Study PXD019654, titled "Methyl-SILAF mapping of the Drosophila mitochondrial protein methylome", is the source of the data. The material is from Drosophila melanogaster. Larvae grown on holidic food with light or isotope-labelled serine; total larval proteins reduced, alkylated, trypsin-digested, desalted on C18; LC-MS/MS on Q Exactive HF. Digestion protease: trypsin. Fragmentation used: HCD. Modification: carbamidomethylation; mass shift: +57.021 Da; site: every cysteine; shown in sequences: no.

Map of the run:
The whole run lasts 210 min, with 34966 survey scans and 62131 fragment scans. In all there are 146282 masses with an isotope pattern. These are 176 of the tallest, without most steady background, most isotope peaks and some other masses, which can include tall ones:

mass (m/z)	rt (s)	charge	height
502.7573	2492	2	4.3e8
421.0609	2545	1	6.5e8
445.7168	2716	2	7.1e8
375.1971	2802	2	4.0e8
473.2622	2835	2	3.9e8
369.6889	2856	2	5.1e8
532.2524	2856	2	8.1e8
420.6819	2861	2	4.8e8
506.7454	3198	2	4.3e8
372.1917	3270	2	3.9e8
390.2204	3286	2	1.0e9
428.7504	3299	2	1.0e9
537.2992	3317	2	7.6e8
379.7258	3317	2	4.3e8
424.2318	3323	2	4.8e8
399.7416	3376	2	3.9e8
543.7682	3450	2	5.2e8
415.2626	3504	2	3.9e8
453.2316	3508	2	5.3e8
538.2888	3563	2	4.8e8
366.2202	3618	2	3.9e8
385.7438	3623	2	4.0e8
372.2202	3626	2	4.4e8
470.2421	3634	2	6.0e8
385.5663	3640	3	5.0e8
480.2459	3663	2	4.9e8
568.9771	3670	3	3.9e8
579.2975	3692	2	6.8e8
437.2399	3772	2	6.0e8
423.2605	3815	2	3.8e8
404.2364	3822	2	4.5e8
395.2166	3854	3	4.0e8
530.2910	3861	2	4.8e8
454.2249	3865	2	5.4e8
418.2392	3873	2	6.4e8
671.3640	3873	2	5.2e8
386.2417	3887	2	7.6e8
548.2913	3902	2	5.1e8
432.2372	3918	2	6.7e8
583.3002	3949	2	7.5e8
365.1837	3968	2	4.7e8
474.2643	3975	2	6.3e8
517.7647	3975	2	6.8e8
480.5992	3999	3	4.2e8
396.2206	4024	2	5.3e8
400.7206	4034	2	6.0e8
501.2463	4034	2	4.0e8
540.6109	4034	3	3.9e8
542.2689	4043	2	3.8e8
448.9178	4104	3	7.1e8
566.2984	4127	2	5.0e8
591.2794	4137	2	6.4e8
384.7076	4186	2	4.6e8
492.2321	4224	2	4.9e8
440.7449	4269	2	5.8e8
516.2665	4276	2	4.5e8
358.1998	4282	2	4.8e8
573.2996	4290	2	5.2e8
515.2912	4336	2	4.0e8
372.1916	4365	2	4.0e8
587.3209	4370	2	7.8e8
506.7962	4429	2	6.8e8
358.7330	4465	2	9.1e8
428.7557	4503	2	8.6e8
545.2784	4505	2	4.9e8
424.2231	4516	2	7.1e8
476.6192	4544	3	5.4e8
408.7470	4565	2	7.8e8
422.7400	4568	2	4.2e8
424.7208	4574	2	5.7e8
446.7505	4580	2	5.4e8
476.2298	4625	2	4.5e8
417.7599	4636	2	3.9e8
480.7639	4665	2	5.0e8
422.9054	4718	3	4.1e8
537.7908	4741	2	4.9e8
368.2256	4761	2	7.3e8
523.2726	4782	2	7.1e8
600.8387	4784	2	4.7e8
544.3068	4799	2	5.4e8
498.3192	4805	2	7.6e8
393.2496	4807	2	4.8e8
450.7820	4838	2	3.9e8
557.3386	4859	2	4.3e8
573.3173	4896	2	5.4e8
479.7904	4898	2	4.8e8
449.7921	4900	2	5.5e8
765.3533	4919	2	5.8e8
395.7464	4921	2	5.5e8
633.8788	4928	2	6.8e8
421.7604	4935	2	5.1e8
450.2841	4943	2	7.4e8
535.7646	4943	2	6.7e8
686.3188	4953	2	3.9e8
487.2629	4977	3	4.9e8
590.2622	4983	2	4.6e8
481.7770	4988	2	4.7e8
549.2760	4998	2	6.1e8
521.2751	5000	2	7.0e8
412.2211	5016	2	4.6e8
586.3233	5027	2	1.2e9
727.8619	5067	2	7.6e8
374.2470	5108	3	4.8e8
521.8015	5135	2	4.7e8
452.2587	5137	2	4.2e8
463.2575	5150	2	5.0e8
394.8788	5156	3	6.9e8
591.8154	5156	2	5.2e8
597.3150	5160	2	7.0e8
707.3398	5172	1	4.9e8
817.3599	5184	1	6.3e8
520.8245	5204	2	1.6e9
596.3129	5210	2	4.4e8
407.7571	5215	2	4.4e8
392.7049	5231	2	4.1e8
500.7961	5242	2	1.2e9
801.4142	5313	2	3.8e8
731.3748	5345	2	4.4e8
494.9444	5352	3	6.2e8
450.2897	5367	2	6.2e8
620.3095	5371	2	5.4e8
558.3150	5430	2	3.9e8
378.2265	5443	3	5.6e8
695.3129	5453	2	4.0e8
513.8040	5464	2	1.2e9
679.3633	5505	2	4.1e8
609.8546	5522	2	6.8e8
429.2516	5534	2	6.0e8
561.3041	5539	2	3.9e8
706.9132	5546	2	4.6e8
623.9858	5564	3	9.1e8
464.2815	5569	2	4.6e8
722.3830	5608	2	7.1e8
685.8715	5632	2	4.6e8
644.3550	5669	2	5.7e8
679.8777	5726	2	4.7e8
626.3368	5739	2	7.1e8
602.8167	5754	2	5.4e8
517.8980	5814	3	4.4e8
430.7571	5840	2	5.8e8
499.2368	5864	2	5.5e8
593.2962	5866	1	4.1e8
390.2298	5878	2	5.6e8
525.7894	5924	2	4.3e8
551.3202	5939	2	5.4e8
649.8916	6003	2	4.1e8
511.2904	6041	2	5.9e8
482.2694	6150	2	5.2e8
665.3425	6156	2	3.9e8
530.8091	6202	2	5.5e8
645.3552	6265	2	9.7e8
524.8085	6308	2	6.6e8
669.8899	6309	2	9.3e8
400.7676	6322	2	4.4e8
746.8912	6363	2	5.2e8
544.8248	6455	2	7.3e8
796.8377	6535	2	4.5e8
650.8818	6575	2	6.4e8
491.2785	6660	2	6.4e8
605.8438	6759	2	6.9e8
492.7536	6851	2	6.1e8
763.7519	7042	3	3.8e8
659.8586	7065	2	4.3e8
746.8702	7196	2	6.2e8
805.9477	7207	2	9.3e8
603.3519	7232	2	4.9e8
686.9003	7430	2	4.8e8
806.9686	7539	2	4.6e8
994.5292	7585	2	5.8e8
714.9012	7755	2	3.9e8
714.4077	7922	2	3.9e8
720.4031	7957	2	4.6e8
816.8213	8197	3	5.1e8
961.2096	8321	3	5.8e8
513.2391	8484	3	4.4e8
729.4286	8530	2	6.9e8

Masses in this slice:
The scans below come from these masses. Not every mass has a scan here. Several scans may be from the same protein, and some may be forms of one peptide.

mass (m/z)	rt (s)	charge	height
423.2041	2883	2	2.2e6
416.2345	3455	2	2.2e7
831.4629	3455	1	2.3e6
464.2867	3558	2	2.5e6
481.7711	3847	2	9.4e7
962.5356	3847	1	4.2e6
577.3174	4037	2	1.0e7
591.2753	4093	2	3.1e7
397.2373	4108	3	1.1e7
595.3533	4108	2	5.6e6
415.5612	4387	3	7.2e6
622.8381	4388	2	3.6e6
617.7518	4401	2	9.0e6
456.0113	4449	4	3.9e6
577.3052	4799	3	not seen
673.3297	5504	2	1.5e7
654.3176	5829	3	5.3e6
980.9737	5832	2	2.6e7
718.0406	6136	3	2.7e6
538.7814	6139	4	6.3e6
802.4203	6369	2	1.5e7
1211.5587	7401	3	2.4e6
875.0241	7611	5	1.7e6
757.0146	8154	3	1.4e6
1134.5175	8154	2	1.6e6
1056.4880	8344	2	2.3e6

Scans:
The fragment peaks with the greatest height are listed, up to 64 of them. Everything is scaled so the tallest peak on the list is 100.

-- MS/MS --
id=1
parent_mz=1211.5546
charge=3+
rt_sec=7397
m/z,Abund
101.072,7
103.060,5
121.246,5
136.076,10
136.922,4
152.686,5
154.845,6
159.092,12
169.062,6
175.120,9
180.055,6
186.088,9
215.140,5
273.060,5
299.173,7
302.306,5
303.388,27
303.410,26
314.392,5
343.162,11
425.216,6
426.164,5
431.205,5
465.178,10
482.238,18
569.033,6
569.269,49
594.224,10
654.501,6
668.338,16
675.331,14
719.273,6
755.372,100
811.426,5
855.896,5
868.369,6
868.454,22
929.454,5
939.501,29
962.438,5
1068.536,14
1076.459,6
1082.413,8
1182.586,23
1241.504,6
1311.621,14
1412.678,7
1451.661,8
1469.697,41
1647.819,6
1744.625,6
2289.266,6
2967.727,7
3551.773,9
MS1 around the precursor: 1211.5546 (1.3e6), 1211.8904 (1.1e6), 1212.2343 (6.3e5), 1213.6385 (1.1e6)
Ions assigned:
175.120	y1
425.216	y3
482.238	y4
569.269	y5
668.338	y6
755.372	y7
868.454	y8
939.501	y9
1068.536	y10
1182.586	y11
1311.621	y12
1412.678	y13
1469.697	y14
465.178	b3
594.224	b4
1082.413	b9
186.088	int(GQ)
299.173	int(QAV)
101.072	imm(Q)
136.076	imm(Y)
159.092	imm(W)
Top hit: YDWETSDGQAAQAVGQLN(deam)DIGTENEAISVSGSYR, low, 40%; YDWETSDGQAAQAVGQLNDIGTENEAISVSGSYR picked at isotope +1, very low, 20%; YDWETSDGQAAQ(deam)AVGQLNDIGTENEAISVSGSYR, very low, 15%; YDWETSDGQAAQAVGQ(deam)LNDIGTENEAISVSGSYR, very low, 10%

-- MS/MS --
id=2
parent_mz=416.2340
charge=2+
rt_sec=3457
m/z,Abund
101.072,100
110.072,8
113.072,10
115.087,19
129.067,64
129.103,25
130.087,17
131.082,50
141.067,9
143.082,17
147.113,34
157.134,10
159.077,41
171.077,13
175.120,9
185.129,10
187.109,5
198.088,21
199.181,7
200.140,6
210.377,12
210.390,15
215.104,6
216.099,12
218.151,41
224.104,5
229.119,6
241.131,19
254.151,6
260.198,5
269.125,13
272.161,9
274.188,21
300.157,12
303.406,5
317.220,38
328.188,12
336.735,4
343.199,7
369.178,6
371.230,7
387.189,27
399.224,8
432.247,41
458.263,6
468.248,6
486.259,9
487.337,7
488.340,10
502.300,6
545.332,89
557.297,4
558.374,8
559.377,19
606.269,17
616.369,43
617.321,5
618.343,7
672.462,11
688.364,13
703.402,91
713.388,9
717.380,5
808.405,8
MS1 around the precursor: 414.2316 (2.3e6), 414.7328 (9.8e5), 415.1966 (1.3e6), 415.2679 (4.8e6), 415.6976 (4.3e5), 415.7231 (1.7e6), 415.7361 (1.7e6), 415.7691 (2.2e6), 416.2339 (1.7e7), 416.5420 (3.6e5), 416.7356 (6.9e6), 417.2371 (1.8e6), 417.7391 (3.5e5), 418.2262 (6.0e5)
Ions assigned:
147.113	y1
218.151	y2
317.220	y3
432.247	y4
545.332	y5
616.369	y6
703.402	y7
129.067	b2
216.099	b3
129.103	y1-H2O
130.087	y1-NH3
200.140	y2-H2O
343.199	y7-H2O²⁺
198.088	b3-H2O
269.125	b4-H2O
101.072	a2
131.082	int(AS-CO)
141.067	int(AS-H2O)
157.134	int(AL-CO)
159.077	int(AS)
185.129	int(AL)
187.109	int(DV-CO)
215.104	int(DV)
229.119	int(LD)
254.151	int(SAL-H2O)
272.161	int(SAL)
300.157	int(ALD)
328.188	int(LDV)
387.189	int(SALD)
399.224	int(ALDV)
Top hit: GASALDVAK, very high, 99%

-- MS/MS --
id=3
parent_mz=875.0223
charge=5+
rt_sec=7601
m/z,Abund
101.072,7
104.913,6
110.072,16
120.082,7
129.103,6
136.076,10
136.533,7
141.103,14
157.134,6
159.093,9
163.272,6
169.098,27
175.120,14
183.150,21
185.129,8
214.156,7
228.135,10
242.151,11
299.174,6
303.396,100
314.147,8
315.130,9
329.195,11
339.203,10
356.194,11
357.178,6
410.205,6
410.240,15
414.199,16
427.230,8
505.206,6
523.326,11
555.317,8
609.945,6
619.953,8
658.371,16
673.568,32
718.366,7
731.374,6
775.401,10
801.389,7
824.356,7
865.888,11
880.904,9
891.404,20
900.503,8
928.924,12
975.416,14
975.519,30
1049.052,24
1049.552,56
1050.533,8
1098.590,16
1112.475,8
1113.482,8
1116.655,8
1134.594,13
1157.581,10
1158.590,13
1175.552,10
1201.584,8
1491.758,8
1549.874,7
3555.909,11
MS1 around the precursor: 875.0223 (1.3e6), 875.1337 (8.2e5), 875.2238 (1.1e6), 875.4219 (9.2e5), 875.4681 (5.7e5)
Ions assigned:
175.120	y1
975.416	y8
1112.475	y9
928.924	y15²⁺
169.098	b2
410.240	b4
523.326	b5
141.103	a2
101.072	imm(Q)
110.072	imm(H)
120.082	imm(F)
136.076	imm(Y)
159.093	imm(W)
1113.482	y9+i
Top hit: APIQIITGSAGCKEEREPFSNDLPIWNAYHSNDYGYTR picked at isotope +1, low, 50%; APIQIITGSAGCKEEREPFSN(deam)DLPIWNAYHSNDYGYTR, very low, 10%

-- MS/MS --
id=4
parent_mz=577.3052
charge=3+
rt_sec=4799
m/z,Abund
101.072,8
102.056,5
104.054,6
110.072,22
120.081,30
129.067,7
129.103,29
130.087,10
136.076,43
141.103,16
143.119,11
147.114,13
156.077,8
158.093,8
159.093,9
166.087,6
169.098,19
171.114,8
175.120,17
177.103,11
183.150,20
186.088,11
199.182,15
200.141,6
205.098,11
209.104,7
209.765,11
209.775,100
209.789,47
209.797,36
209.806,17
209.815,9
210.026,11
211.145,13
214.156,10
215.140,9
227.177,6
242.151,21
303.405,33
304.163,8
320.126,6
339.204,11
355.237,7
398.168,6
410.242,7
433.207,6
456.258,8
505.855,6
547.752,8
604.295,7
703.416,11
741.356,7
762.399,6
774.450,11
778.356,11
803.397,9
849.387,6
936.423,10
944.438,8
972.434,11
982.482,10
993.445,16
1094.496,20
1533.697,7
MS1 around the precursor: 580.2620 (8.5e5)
Ions assigned:
175.120	y1
304.163	y2
433.207	y3
778.356	y6
849.387	y7
936.423	y8
993.445	y9
1094.496	y10
547.752	y10²⁺
604.295	y11²⁺
169.098	b2
410.242	b4
158.093	y1-NH3
141.103	a2
101.072	imm(Q)
102.056	imm(E)
Top hit: APIQIITGSAGCKEER, very high, 99%

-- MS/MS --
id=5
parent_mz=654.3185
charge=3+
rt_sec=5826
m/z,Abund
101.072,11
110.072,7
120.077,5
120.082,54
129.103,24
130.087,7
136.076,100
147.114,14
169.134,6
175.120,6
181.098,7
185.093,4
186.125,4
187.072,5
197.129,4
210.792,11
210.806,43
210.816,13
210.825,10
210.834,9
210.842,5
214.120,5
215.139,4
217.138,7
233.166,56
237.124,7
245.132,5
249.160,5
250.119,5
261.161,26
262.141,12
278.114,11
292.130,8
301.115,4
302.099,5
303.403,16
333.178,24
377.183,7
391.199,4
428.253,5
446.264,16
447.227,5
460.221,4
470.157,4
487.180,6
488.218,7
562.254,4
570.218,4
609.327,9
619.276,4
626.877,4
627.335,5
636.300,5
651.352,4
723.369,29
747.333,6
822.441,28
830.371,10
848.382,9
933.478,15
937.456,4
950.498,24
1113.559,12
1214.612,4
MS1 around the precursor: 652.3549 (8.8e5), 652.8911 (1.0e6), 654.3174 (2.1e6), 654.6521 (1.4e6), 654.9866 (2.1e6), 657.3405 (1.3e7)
Ions assigned:
147.114	y1
262.141	y2
333.178	y3
446.264	y4
609.327	y5
723.369	y6
822.441	y7
950.498	y8
1113.559	y9
1214.612	y10
261.161	b2
447.227	b4
562.254	b5
619.276	b6
747.333	b7
848.382	b8
129.103	y1-H2O
130.087	y1-NH3
428.253	y4-H2O
933.478	y8-NH3
830.371	b8-H2O
233.166	a2
186.125	int(VN-CO)
187.072	int(AD)
214.120	int(VN)
250.119	int(NY-CO)
278.114	int(NY)
292.130	int(YQ)
301.115	int(DGQ)
302.099	int(ADD)
377.183	int(VNY)
391.199	int(YQV)
101.072	imm(Q)
120.082	imm(F)
136.076	imm(Y)
Top hit: FIADDGQTYQVNYIADK, very high, 99%

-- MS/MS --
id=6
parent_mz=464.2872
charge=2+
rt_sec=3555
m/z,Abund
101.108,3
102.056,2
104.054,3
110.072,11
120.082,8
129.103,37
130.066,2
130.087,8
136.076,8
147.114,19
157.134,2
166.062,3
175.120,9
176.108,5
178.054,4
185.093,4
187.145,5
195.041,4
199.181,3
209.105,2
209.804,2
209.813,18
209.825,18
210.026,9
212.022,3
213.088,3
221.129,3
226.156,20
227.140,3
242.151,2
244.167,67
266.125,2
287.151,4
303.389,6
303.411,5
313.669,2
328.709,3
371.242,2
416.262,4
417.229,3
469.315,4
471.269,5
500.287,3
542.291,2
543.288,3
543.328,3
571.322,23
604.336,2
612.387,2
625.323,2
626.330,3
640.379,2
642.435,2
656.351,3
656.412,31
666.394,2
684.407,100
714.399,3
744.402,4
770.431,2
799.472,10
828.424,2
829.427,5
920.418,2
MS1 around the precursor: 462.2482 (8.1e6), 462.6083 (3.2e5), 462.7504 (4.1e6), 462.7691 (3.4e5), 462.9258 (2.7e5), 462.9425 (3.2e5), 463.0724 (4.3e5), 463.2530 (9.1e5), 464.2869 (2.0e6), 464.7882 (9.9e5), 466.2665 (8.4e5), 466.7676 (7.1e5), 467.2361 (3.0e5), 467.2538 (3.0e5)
Ions assigned:
147.114	y1
244.167	y2
371.242	b3
500.287	b4
571.322	b5
684.407	b6
129.103	y1-H2O
130.087	y1-NH3
226.156	y2-H2O
227.140	y2-NH3
666.394	b6-H2O
187.145	a2
543.328	a5
656.412	a6
101.108	imm(K)
102.056	imm(E)
Top hit: TLREALPK, very high, 99%

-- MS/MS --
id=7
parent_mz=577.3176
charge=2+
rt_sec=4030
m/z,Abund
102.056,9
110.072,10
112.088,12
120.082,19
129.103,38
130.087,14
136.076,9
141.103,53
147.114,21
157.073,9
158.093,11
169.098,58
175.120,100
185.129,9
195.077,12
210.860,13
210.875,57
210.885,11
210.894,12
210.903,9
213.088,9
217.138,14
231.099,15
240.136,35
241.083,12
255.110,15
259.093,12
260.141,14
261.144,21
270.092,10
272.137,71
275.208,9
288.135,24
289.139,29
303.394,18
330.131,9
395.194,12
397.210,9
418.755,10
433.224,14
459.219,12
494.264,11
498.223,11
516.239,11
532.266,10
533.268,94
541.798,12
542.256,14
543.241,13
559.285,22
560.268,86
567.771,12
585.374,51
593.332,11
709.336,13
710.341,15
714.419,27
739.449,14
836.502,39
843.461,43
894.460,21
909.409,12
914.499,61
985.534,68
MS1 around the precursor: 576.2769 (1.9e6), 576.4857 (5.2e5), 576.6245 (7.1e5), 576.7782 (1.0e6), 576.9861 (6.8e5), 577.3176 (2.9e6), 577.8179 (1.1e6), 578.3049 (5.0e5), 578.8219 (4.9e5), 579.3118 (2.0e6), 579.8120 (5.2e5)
Ions assigned:
175.120	y1
585.374	y5
714.419	y6
843.461	y7
914.499	y8
985.534	y9
541.798	y10²⁺
169.098	b2
240.136	b3
158.093	y1-NH3
141.103	a2
330.131	int(AEE)
498.223	int(PAAEE)
102.056	imm(E)
112.088	imm(R-NH3)
Top hit: APAAEEPTIVR, very high, 99%

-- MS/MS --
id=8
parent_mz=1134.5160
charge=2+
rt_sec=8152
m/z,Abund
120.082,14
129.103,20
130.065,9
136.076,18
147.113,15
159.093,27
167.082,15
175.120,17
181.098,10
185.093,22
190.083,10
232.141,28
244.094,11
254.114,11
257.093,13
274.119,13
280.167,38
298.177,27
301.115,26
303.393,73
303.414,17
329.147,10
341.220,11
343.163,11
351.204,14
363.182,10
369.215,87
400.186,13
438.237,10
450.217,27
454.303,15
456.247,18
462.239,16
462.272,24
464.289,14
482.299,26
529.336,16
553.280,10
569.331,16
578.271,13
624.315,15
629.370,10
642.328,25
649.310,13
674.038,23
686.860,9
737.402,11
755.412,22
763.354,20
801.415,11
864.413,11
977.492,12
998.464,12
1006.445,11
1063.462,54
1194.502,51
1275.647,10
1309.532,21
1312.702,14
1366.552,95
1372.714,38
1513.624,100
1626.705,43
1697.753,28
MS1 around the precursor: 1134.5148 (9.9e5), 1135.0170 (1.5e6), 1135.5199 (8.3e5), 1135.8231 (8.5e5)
Ions assigned:
175.120	y1
232.141	y2
363.182	y3
450.217	y4
578.271	y5
649.310	y6
763.354	y7
1006.445	y9
1063.462	y10
1194.502	y11
1309.532	y12
1366.552	y13
1513.624	y14
1626.705	y15
1697.753	y16
274.119	b2
642.328	b6
755.412	b7
553.280	b5-H2O
624.315	b6-H2O
737.402	b7-H2O
167.082	int(SP-H2O)
185.093	int(SP)
244.094	int(NE)
280.167	int(PSL-H2O)
298.177	int(PSL)
301.115	int(GNE)
369.215	int(PSLA)
482.299	int(PSLAI)
629.370	int(PSLAIF)
120.082	imm(F)
159.093	imm(W)
Top hit: WSPSLAIFGDMGNENAQSMGR, very high, 99%

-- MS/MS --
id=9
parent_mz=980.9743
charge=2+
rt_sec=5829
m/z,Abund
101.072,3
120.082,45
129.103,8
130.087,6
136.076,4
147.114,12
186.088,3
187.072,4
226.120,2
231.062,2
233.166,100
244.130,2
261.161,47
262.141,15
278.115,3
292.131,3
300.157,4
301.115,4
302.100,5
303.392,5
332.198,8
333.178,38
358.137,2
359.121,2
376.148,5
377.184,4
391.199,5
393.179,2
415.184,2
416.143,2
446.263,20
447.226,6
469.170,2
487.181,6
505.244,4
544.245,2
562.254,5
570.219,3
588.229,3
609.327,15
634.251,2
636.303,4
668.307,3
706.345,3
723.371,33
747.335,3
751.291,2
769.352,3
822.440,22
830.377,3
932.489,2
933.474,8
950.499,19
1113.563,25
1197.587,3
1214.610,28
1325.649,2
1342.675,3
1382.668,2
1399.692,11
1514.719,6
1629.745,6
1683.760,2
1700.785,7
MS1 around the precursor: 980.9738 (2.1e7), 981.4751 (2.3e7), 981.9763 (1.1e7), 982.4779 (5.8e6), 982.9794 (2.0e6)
Same neutral mass as scan 5, in a different charge state and at about the same time. Recurring here: scan 5's y3, y4, y5, y6, y7, y8, y9 and y10.
Ions assigned:
147.114	y1
262.141	y2
333.178	y3
446.263	y4
609.327	y5
723.371	y6
822.440	y7
950.499	y8
1113.563	y9
1214.610	y10
1342.675	y11
1399.692	y12
1514.719	y13
1629.745	y14
1700.785	y15
261.161	b2
332.198	b3
447.226	b4
562.254	b5
747.335	b7
129.103	y1-H2O
130.087	y1-NH3
244.130	y2-H2O
706.345	y6-NH3
932.489	y8-H2O
933.474	y8-NH3
1197.587	y10-NH3
1325.649	y11-NH3
1382.668	y12-NH3
1683.760	y15-NH3
544.245	b5-H2O
830.377	b8-H2O
233.166	a2
186.088	int(GQ)
187.072	int(AD)
231.062	int(DD)
278.115	int(NY)
292.131	int(YQ)
300.157	int(IAD)
301.115	int(DGQ)
302.100	int(ADD)
359.121	int(ADDG)
377.184	int(VNY)
391.199	int(YQV)
393.179	int(QTY)
415.184	int(IADD)
416.143	int(DDGQ)
505.244	int(YQVN)
101.072	imm(Q)
120.082	imm(F)
136.076	imm(Y)
Top hit: FIADDGQTYQVNYIADK, very high, 99%

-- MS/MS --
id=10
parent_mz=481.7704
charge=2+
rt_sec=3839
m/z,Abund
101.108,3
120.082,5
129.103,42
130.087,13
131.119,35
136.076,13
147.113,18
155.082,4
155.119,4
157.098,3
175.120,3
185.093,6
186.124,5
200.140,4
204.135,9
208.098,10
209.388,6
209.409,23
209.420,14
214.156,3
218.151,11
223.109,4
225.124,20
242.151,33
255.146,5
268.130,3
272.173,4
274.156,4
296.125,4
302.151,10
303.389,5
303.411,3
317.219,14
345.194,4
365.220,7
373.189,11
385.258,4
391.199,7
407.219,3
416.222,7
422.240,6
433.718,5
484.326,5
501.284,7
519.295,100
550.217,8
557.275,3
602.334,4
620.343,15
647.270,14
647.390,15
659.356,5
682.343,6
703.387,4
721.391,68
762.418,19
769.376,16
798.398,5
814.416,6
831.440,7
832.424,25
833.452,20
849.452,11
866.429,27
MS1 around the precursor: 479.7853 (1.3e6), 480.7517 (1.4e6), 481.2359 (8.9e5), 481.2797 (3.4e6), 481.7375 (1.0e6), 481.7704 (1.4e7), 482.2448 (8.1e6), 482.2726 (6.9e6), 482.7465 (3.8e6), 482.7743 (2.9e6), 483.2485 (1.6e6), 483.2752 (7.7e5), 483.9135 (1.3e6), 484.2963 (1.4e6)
Ions assigned:
147.113	y1
218.151	y2
365.220	y3
422.240	y4
519.295	y5
620.343	y6
721.391	y7
849.452	y8
242.151	b2
129.103	y1-H2O
130.087	y1-NH3
200.140	y2-H2O
602.334	y6-H2O
703.387	y7-H2O
831.440	y8-H2O
832.424	y8-NH3
416.222	y8-H2O²⁺
225.124	b2-NH3
214.156	a2
155.082	int(PG)
302.151	int(PGF)
373.189	int(PGFA)
101.108	imm(K)
120.082	imm(F)
Top hit: IQTTPGFAK, very high, 99%

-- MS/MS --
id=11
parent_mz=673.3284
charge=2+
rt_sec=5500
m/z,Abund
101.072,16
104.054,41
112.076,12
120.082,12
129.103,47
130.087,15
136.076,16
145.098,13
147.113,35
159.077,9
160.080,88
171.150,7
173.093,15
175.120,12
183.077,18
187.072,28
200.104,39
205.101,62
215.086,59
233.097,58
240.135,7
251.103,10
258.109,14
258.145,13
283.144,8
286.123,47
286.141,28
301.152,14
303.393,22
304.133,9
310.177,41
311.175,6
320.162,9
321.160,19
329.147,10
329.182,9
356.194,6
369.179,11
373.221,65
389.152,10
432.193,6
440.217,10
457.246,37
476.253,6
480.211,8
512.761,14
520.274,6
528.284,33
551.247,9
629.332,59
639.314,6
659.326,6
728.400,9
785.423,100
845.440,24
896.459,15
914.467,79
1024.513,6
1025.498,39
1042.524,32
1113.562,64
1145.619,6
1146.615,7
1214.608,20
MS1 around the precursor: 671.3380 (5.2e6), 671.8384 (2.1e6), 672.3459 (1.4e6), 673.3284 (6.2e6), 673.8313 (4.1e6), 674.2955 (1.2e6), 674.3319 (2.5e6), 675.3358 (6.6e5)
Ions assigned:
147.113	y1
310.177	y2
457.246	y3
528.284	y4
629.332	y5
728.400	y6
785.423	y7
914.467	y8
1042.524	y9
1113.562	y10
1214.608	y11
233.097	b2
304.133	b3
432.193	b4
129.103	y1-H2O
130.087	y1-NH3
440.217	y3-NH3
356.194	y6-NH3²⁺
896.459	y8-H2O
1024.513	y9-H2O
1025.498	y9-NH3
512.761	y9-H2O²⁺
215.086	b2-H2O
286.123	b3-H2O
205.101	a2
145.098	int(TA-CO)
159.077	int(EG-CO)
173.093	int(TA)
187.072	int(EG)
200.104	int(AQ)
240.135	int(GVT-H2O)
258.109	int(QE)
258.145	int(GVT)
286.141	int(EGV)
301.152	int(TAQ)
320.162	int(TAF)
329.147	int(AQE)
329.182	int(GVTA)
101.072	imm(Q)
104.054	imm(M)
120.082	imm(F)
136.076	imm(Y)
Top hit: MTAQEGVTAFYK, very high, 99%

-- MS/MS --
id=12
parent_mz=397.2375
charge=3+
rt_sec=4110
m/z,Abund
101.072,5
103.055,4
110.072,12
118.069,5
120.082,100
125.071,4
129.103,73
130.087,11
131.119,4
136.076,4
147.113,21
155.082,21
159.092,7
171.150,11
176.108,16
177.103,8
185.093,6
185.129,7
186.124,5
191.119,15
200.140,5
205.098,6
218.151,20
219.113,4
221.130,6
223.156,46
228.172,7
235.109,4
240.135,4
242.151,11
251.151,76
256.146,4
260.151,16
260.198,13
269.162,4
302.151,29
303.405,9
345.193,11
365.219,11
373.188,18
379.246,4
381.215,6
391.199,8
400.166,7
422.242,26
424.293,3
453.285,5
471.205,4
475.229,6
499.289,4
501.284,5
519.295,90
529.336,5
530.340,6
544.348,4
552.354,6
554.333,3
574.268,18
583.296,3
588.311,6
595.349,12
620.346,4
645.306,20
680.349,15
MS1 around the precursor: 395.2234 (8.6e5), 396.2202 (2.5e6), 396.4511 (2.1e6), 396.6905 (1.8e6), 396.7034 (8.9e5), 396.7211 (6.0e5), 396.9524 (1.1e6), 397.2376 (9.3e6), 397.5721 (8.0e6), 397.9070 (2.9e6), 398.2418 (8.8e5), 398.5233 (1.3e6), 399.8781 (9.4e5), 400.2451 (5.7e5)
Against scan 10, the neutral mass is about 227.16 Da heavier. The peaks in common include scan 10's y1, y2, y3, y4, y5 and y6.
Ions assigned:
147.113	y1
218.151	y2
365.219	y3
422.242	y4
519.295	y5
260.151	y5²⁺
620.346	y6
228.172	b2
129.103	y1-H2O
130.087	y1-NH3
200.140	y2-H2O
552.354	b5-H2O
595.349	p²⁺
302.151	int(PGF)
373.188	int(PGFA)
101.072	imm(Q)
120.082	imm(F)
Top hit: VKIQTTPGFAK, very high, 99%

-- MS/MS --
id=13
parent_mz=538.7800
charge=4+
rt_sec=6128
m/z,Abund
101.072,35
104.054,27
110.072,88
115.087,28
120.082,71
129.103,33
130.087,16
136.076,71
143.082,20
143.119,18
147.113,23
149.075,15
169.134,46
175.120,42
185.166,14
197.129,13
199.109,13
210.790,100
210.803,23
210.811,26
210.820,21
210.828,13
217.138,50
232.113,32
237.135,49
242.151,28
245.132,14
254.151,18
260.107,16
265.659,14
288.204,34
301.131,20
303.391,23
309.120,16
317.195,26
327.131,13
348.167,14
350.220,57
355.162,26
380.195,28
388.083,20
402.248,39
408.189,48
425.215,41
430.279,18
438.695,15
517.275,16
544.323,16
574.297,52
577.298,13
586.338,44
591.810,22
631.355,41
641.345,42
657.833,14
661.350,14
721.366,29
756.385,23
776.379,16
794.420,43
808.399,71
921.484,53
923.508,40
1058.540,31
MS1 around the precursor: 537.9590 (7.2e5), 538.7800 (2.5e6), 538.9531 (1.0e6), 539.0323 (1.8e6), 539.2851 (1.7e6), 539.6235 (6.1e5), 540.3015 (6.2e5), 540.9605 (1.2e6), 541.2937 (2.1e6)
Ions assigned:
175.120	y1
288.204	y2
402.248	y3
517.275	y4
574.297	y5
721.366	y6
808.399	y7
921.484	y8
1058.540	y9
756.385	y13²⁺
350.220	b3
641.345	b5
425.215	b7-H2O²⁺
185.166	a2
355.162	int(QPE)
101.072	imm(Q)
110.072	imm(H)
120.082	imm(F)
136.076	imm(Y)
Top hit: IVHYQPEQVHLSFGDNLR, very high, 99%

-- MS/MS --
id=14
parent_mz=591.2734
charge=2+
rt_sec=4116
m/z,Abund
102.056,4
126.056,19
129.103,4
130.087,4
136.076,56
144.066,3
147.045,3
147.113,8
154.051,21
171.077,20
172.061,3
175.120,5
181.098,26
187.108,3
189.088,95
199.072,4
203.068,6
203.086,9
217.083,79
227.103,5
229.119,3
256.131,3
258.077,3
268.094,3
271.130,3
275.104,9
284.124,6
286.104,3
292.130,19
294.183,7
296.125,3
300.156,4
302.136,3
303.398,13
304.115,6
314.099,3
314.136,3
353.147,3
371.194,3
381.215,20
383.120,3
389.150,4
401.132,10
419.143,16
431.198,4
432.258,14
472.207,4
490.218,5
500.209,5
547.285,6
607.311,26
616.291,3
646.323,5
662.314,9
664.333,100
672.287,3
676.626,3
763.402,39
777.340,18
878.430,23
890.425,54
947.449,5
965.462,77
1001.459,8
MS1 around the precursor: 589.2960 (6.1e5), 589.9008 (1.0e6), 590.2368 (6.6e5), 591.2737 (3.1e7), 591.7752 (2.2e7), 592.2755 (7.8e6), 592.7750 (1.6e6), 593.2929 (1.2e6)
Ions assigned:
147.113	y1
294.183	y2
381.215	y3
607.311	y5
664.333	y6
763.402	y7
878.430	y8
965.462	y9
217.083	b2
304.115	b3
419.143	b4
672.287	b7
129.103	y1-H2O
130.087	y1-NH3
646.323	y6-H2O
947.449	y9-H2O
199.072	b2-H2O
286.104	b3-H2O
401.132	b4-H2O
189.088	a2
203.068	int(SD)
227.103	int(PE)
284.124	int(GPE)
296.125	int(PES-H2O)
302.136	int(SDV)
314.136	int(PES)
102.056	imm(E)
Top hit: SESDVGPESFK, very high, 99%

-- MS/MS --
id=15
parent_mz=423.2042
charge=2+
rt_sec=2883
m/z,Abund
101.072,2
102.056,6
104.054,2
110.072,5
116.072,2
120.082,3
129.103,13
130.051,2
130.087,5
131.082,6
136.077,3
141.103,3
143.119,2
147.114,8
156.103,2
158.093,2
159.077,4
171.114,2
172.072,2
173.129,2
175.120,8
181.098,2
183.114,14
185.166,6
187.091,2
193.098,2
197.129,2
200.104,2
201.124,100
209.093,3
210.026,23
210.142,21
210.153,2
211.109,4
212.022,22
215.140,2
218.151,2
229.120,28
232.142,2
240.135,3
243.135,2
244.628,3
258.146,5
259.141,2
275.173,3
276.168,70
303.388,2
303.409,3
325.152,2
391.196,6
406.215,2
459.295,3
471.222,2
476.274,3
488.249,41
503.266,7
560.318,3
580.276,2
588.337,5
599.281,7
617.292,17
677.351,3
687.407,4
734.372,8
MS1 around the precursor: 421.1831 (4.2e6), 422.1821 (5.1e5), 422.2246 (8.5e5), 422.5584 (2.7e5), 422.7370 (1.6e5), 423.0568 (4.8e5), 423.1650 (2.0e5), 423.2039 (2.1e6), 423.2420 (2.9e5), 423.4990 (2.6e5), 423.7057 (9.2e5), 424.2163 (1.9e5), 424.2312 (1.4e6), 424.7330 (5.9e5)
Ions assigned:
175.120	y1
276.168	y2
391.196	y3
488.249	y4
244.628	y4²⁺
617.292	y5
229.120	b2
158.093	y1-NH3
259.141	y2-NH3
471.222	y4-NH3
599.281	y5-H2O
211.109	b2-H2O
201.124	a2
215.140	int(LE-CO)
243.135	int(LE)
102.056	imm(E)
Top hit: DLEPDTR, very high, 99%
Likely also present: SAVEAAVAK (2+), giving y1 147.114, b2 159.077, y2 218.151, b3 258.146, y5 459.295, y6 588.337, y7 687.407

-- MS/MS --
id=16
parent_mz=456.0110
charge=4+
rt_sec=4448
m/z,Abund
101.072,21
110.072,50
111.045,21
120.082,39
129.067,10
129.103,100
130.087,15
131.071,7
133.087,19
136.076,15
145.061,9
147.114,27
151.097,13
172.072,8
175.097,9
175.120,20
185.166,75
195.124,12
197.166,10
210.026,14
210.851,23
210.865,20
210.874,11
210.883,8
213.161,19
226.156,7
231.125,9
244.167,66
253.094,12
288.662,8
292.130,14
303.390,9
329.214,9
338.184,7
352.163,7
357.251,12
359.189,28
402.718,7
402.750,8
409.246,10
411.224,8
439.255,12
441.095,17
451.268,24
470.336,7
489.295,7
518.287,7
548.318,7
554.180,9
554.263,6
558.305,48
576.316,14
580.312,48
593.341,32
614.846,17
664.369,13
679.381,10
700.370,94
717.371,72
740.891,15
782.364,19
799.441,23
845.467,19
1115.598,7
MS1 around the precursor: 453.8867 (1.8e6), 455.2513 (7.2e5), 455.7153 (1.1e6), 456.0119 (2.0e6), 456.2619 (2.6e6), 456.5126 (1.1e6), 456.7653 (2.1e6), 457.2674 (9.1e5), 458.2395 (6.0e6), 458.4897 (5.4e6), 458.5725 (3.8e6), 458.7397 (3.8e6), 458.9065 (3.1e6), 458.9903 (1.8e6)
Ions assigned:
175.120	y1
338.184	y2
451.268	y3
580.312	y4
717.371	y5
359.189	y5²⁺
845.467	y6
1115.598	y9
558.305	y9²⁺
614.846	y10²⁺
740.891	y12²⁺
593.341	b5
576.316	b5-NH3
288.662	b5-NH3²⁺
352.163	int(VDH)
110.072	imm(H)
136.076	imm(Y)
Top hit: KLVDHIGNVKHELYR, moderate, 75%

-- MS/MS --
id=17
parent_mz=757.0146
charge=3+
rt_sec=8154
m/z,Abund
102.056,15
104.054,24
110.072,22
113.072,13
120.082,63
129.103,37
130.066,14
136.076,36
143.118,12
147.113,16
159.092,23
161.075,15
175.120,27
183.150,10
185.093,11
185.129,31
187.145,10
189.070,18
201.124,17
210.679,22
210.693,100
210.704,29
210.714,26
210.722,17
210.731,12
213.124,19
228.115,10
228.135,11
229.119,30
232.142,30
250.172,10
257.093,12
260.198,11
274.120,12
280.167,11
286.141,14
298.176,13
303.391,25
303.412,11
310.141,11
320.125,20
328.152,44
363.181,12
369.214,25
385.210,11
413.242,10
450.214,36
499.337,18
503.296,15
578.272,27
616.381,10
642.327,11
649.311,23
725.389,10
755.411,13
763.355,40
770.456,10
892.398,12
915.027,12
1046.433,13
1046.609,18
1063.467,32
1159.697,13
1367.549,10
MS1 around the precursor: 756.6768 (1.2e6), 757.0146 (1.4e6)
Ions assigned:
175.120	y1
232.142	y2
363.181	y3
450.214	y4
578.272	y5
649.311	y6
763.355	y7
892.398	y8
1063.467	y10
274.120	b2
642.327	b6
755.411	b7
1046.433	y10-NH3
280.167	int(PSL-H2O)
298.176	int(PSL)
320.125	int(FGD)
369.214	int(PSLA)
385.210	int(SPSL)
102.056	imm(E)
104.054	imm(M)
120.082	imm(F)
159.092	imm(W)
Top hit: WSPSLAIFGDMGNENAQSMGR picked at isotope +1, very high, 99%

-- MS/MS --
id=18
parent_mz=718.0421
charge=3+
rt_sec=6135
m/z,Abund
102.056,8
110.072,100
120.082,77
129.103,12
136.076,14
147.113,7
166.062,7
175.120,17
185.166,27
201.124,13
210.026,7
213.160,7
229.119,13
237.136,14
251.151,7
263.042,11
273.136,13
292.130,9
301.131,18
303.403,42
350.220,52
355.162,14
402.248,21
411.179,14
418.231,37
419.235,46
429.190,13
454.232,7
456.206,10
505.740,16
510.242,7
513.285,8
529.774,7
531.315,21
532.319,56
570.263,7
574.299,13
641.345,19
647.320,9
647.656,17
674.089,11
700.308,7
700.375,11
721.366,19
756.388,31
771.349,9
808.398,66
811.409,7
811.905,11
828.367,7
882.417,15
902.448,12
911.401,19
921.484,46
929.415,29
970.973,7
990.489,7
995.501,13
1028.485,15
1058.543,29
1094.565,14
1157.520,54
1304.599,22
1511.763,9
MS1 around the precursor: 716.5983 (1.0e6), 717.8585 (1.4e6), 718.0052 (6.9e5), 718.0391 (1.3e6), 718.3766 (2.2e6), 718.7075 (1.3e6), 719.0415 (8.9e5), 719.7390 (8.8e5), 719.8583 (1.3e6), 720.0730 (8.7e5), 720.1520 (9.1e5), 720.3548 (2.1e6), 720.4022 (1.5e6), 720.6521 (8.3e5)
Same neutral mass as scan 13, in a different charge state and at about the same time. Shared peaks include scan 13's y1, y3, y5, y6, y7, y8, y9 and y13²⁺.
Ions assigned:
175.120	y1
402.248	y3
574.299	y5
721.366	y6
808.398	y7
921.484	y8
1058.543	y9
529.774	y9²⁺
1511.763	y13
756.388	y13²⁺
647.320	y16³⁺
213.160	b2
350.220	b3
513.285	b4
641.345	b5
995.501	b8
1094.565	b9
811.409	y14-H2O²⁺
811.905	y14-NH3²⁺
185.166	a2
201.124	int(LS)
237.136	int(VH)
251.151	int(HL)
273.136	int(HY-CO)
292.130	int(YQ)
301.131	int(HY)
355.162	int(QPE)
429.190	int(HYQ)
454.232	int(PEQV)
102.056	imm(E)
110.072	imm(H)
120.082	imm(F)
136.076	imm(Y)
647.656	y16³⁺+i
Top hit: IVHYQPEQVHLSFGDNLR, very high, 99%

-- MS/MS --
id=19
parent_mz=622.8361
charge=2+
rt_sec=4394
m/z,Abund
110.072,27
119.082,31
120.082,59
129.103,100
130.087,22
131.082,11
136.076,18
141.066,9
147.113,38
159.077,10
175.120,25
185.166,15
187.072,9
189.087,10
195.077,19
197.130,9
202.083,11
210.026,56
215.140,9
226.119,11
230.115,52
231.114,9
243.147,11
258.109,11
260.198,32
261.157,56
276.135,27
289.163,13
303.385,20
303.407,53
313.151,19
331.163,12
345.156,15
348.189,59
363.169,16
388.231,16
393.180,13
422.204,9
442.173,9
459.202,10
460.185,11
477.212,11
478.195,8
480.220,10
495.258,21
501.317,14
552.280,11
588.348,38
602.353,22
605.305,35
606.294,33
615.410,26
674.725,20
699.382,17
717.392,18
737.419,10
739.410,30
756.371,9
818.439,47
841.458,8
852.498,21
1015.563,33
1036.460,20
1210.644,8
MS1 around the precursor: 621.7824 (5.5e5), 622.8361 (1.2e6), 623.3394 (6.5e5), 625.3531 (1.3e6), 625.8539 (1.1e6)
Ions assigned:
147.113	y1
260.198	y2
602.353	y5
739.410	y6
852.498	y7
1015.563	y8
230.115	b2
393.180	b3
129.103	y1-H2O
130.087	y1-NH3
480.220	int(HNVE)
110.072	imm(H)
136.076	imm(Y)
Top hit: TQYIHNVELK, very high, 99%

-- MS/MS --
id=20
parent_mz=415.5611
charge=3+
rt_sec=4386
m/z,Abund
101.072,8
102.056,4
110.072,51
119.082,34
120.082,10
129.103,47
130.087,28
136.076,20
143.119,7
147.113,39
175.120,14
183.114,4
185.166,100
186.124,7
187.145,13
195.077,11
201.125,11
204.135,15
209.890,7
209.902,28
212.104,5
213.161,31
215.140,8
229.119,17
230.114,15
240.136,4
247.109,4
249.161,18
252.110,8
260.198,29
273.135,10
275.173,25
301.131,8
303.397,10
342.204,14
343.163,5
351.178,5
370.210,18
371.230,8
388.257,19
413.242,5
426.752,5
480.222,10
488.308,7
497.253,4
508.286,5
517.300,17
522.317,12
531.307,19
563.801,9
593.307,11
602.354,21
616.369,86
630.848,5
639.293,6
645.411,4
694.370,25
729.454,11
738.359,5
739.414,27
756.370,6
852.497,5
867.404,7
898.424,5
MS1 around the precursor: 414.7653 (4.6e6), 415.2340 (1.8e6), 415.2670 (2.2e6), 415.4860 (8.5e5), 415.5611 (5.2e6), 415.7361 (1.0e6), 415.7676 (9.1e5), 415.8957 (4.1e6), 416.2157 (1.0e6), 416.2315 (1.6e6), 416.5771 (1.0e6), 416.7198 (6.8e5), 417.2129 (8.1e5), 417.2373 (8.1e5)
The same neutral mass as scan 19, in a different charge state and at about the same time. Shared peaks include that scan's b2, y1, y2, y5, y6 and y7.
Ions assigned:
147.113	y1
260.198	y2
488.308	y4
602.354	y5
739.414	y6
370.210	y6²⁺
852.497	y7
426.752	y7²⁺
508.286	y8²⁺
230.114	b2
129.103	y1-H2O
130.087	y1-NH3
371.230	y3-H2O
563.801	y9-NH3²⁺
212.104	b2-H2O
342.204	int(VEL)
343.163	int(NVE)
351.178	int(HNV)
480.222	int(HNVE)
101.072	imm(Q)
102.056	imm(E)
110.072	imm(H)
136.076	imm(Y)
Top hit: TQYIHNVELK, very high, 99%
Likely also present: VIVEIAGK (2+), giving y2 204.135, b2 213.161, y3 275.173, y4 388.257, y5 517.300, y6 616.369, y7 729.454

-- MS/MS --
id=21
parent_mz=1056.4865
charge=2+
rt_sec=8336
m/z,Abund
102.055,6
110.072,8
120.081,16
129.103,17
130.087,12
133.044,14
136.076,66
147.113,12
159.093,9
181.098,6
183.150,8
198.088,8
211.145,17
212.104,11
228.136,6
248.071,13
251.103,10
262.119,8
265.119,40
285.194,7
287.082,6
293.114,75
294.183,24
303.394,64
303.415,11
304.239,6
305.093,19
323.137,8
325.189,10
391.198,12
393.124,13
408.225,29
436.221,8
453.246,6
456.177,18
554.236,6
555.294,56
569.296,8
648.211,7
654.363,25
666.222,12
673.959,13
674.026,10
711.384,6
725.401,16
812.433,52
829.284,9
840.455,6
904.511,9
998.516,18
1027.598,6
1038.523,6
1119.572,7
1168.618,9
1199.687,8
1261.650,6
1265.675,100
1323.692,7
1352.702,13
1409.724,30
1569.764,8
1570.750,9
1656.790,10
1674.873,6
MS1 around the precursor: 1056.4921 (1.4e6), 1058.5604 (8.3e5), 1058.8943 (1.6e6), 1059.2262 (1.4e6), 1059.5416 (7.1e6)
Ions assigned:
147.113	y1
294.183	y2
408.225	y3
555.294	y4
654.363	y5
725.401	y6
812.433	y7
998.516	y8
1168.618	y10
1265.675	y11
1352.702	y12
1409.724	y13
1569.764	y14
1656.790	y15
293.114	b2
456.177	b3
129.103	y1-H2O
130.087	y1-NH3
391.198	y3-NH3
829.284	b7-H2O
265.119	a2
183.150	int(PL-CO)
211.145	int(PL)
248.071	int(SC)
251.103	int(YS)
262.119	int(FN)
287.082	int(SCG-H2O)
305.093	int(SCG)
102.055	imm(E)
120.081	imm(F)
133.044	imm(C(cam))
136.076	imm(Y)
159.093	imm(W)
Top hit: YEYSCGSPLGWSAVFNFK, very high, 99%

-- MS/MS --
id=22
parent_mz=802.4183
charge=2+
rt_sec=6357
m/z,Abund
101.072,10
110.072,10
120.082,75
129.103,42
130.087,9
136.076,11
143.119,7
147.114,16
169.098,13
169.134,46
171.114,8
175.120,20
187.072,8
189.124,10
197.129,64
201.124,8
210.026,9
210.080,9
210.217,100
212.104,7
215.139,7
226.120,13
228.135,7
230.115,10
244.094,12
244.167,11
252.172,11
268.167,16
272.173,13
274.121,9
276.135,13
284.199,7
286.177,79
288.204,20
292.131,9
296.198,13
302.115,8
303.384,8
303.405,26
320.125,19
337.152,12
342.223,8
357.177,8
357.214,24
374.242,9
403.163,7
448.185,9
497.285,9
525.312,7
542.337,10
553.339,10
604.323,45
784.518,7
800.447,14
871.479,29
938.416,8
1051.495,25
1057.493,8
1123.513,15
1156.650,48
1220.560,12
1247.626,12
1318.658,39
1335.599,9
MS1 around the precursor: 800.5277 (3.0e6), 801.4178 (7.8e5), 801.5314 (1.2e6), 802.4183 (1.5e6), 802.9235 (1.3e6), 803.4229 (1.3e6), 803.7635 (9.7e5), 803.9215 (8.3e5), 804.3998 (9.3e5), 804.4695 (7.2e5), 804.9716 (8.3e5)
Ions assigned:
189.124	y2
286.177	y3
357.214	y4
553.339	y6
938.416	b9
1051.495	b10
1247.626	b12
1318.658	b13
171.114	y2-H2O
268.167	y3-H2O
302.115	b3-NH3
101.072	imm(Q)
110.072	imm(H)
120.082	imm(F)
Top hit: NGFQPEGAHLPVAPVA, high, 90%

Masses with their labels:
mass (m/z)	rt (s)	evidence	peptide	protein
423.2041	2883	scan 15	DLEPDTR	Purple acid phosphatase (Q9VZ58)
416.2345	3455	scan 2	GASALDVAK	Mpcp1
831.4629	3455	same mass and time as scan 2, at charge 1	GASALDVAK	Mpcp1
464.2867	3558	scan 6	TLREALPK	Mpcp1
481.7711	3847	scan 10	IQTTPGFAK	Mpcp1
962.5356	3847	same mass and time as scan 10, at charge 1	IQTTPGFAK	Mpcp1
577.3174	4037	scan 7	APAAEEPTIVR	Lcp65Ag1
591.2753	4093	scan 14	SESDVGPESFK	Lcp65Ag1
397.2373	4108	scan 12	VKIQTTPGFAK	Mpcp1
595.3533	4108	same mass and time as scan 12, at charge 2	VKIQTTPGFAK	Mpcp1
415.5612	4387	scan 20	TQYIHNVELK	Purple acid phosphatase (Q9VZ58)
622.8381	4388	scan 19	TQYIHNVELK	Purple acid phosphatase (Q9VZ58)
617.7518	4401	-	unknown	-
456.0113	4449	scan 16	KLVDHIGNVKHELYR (uncertain)	-
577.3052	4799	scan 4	APIQIITGSAGCKEER	Purple acid phosphatase (Q9VZ58)
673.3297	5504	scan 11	MTAQEGVTAFYK	Mpcp1
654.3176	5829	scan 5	FIADDGQTYQVNYIADK	Lcp65Ag1
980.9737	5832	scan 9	FIADDGQTYQVNYIADK	Lcp65Ag1
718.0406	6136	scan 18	IVHYQPEQVHLSFGDNLR	Purple acid phosphatase (Q9VZ58)
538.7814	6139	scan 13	IVHYQPEQVHLSFGDNLR	Purple acid phosphatase (Q9VZ58)
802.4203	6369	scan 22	NGFQPEGAHLPVAPVA	Lcp65Ag1 (or a close relative)
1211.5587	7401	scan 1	YDWETSDGQAAQAVGQLN(deam)DIGTENEAISVSGSYR (uncertain)	Lcp65Ag1
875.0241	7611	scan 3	APIQIITGSAGCKEEREPFSNDLPIWNAYHSNDYGYTR picked at isotope +1 (only a guess)	Purple acid phosphatase (Q9VZ58), if the peptide is right
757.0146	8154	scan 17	WSPSLAIFGDMGNENAQSMGR picked at isotope +1	Purple acid phosphatase (Q9VZ58)
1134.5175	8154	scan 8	WSPSLAIFGDMGNENAQSMGR	Purple acid phosphatase (Q9VZ58)
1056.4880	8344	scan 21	YEYSCGSPLGWSAVFNFK	Purple acid phosphatase (Q9VZ58)

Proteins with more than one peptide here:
- Scans 1, 5, 7, 9, 14 and 22: 5 peptides of Larval cuticle protein 65Ag1 (Lcp65Ag1, C0HL64). These scans cover residues 17-105 of its 105 residues. 1 of the peptides could also come from a close relative.
- Scans 2, 6, 10, 11 and 12: 5 peptides of Phosphate carrier protein, mitochondrial (Mpcp1, Q7JUS9). These scans cover residues 198-228 and 306-314 of its 374 residues.
- Scans 4, 8, 13, 15, 17, 18, 19, 20 and 21: 6 peptides of Purple acid phosphatase (Dmel\CG1637, Q9VZ58). These scans cover residues 33-50, 97-131, 139-159 and 373-388 of its 450 residues. Scan 3 may belong here too.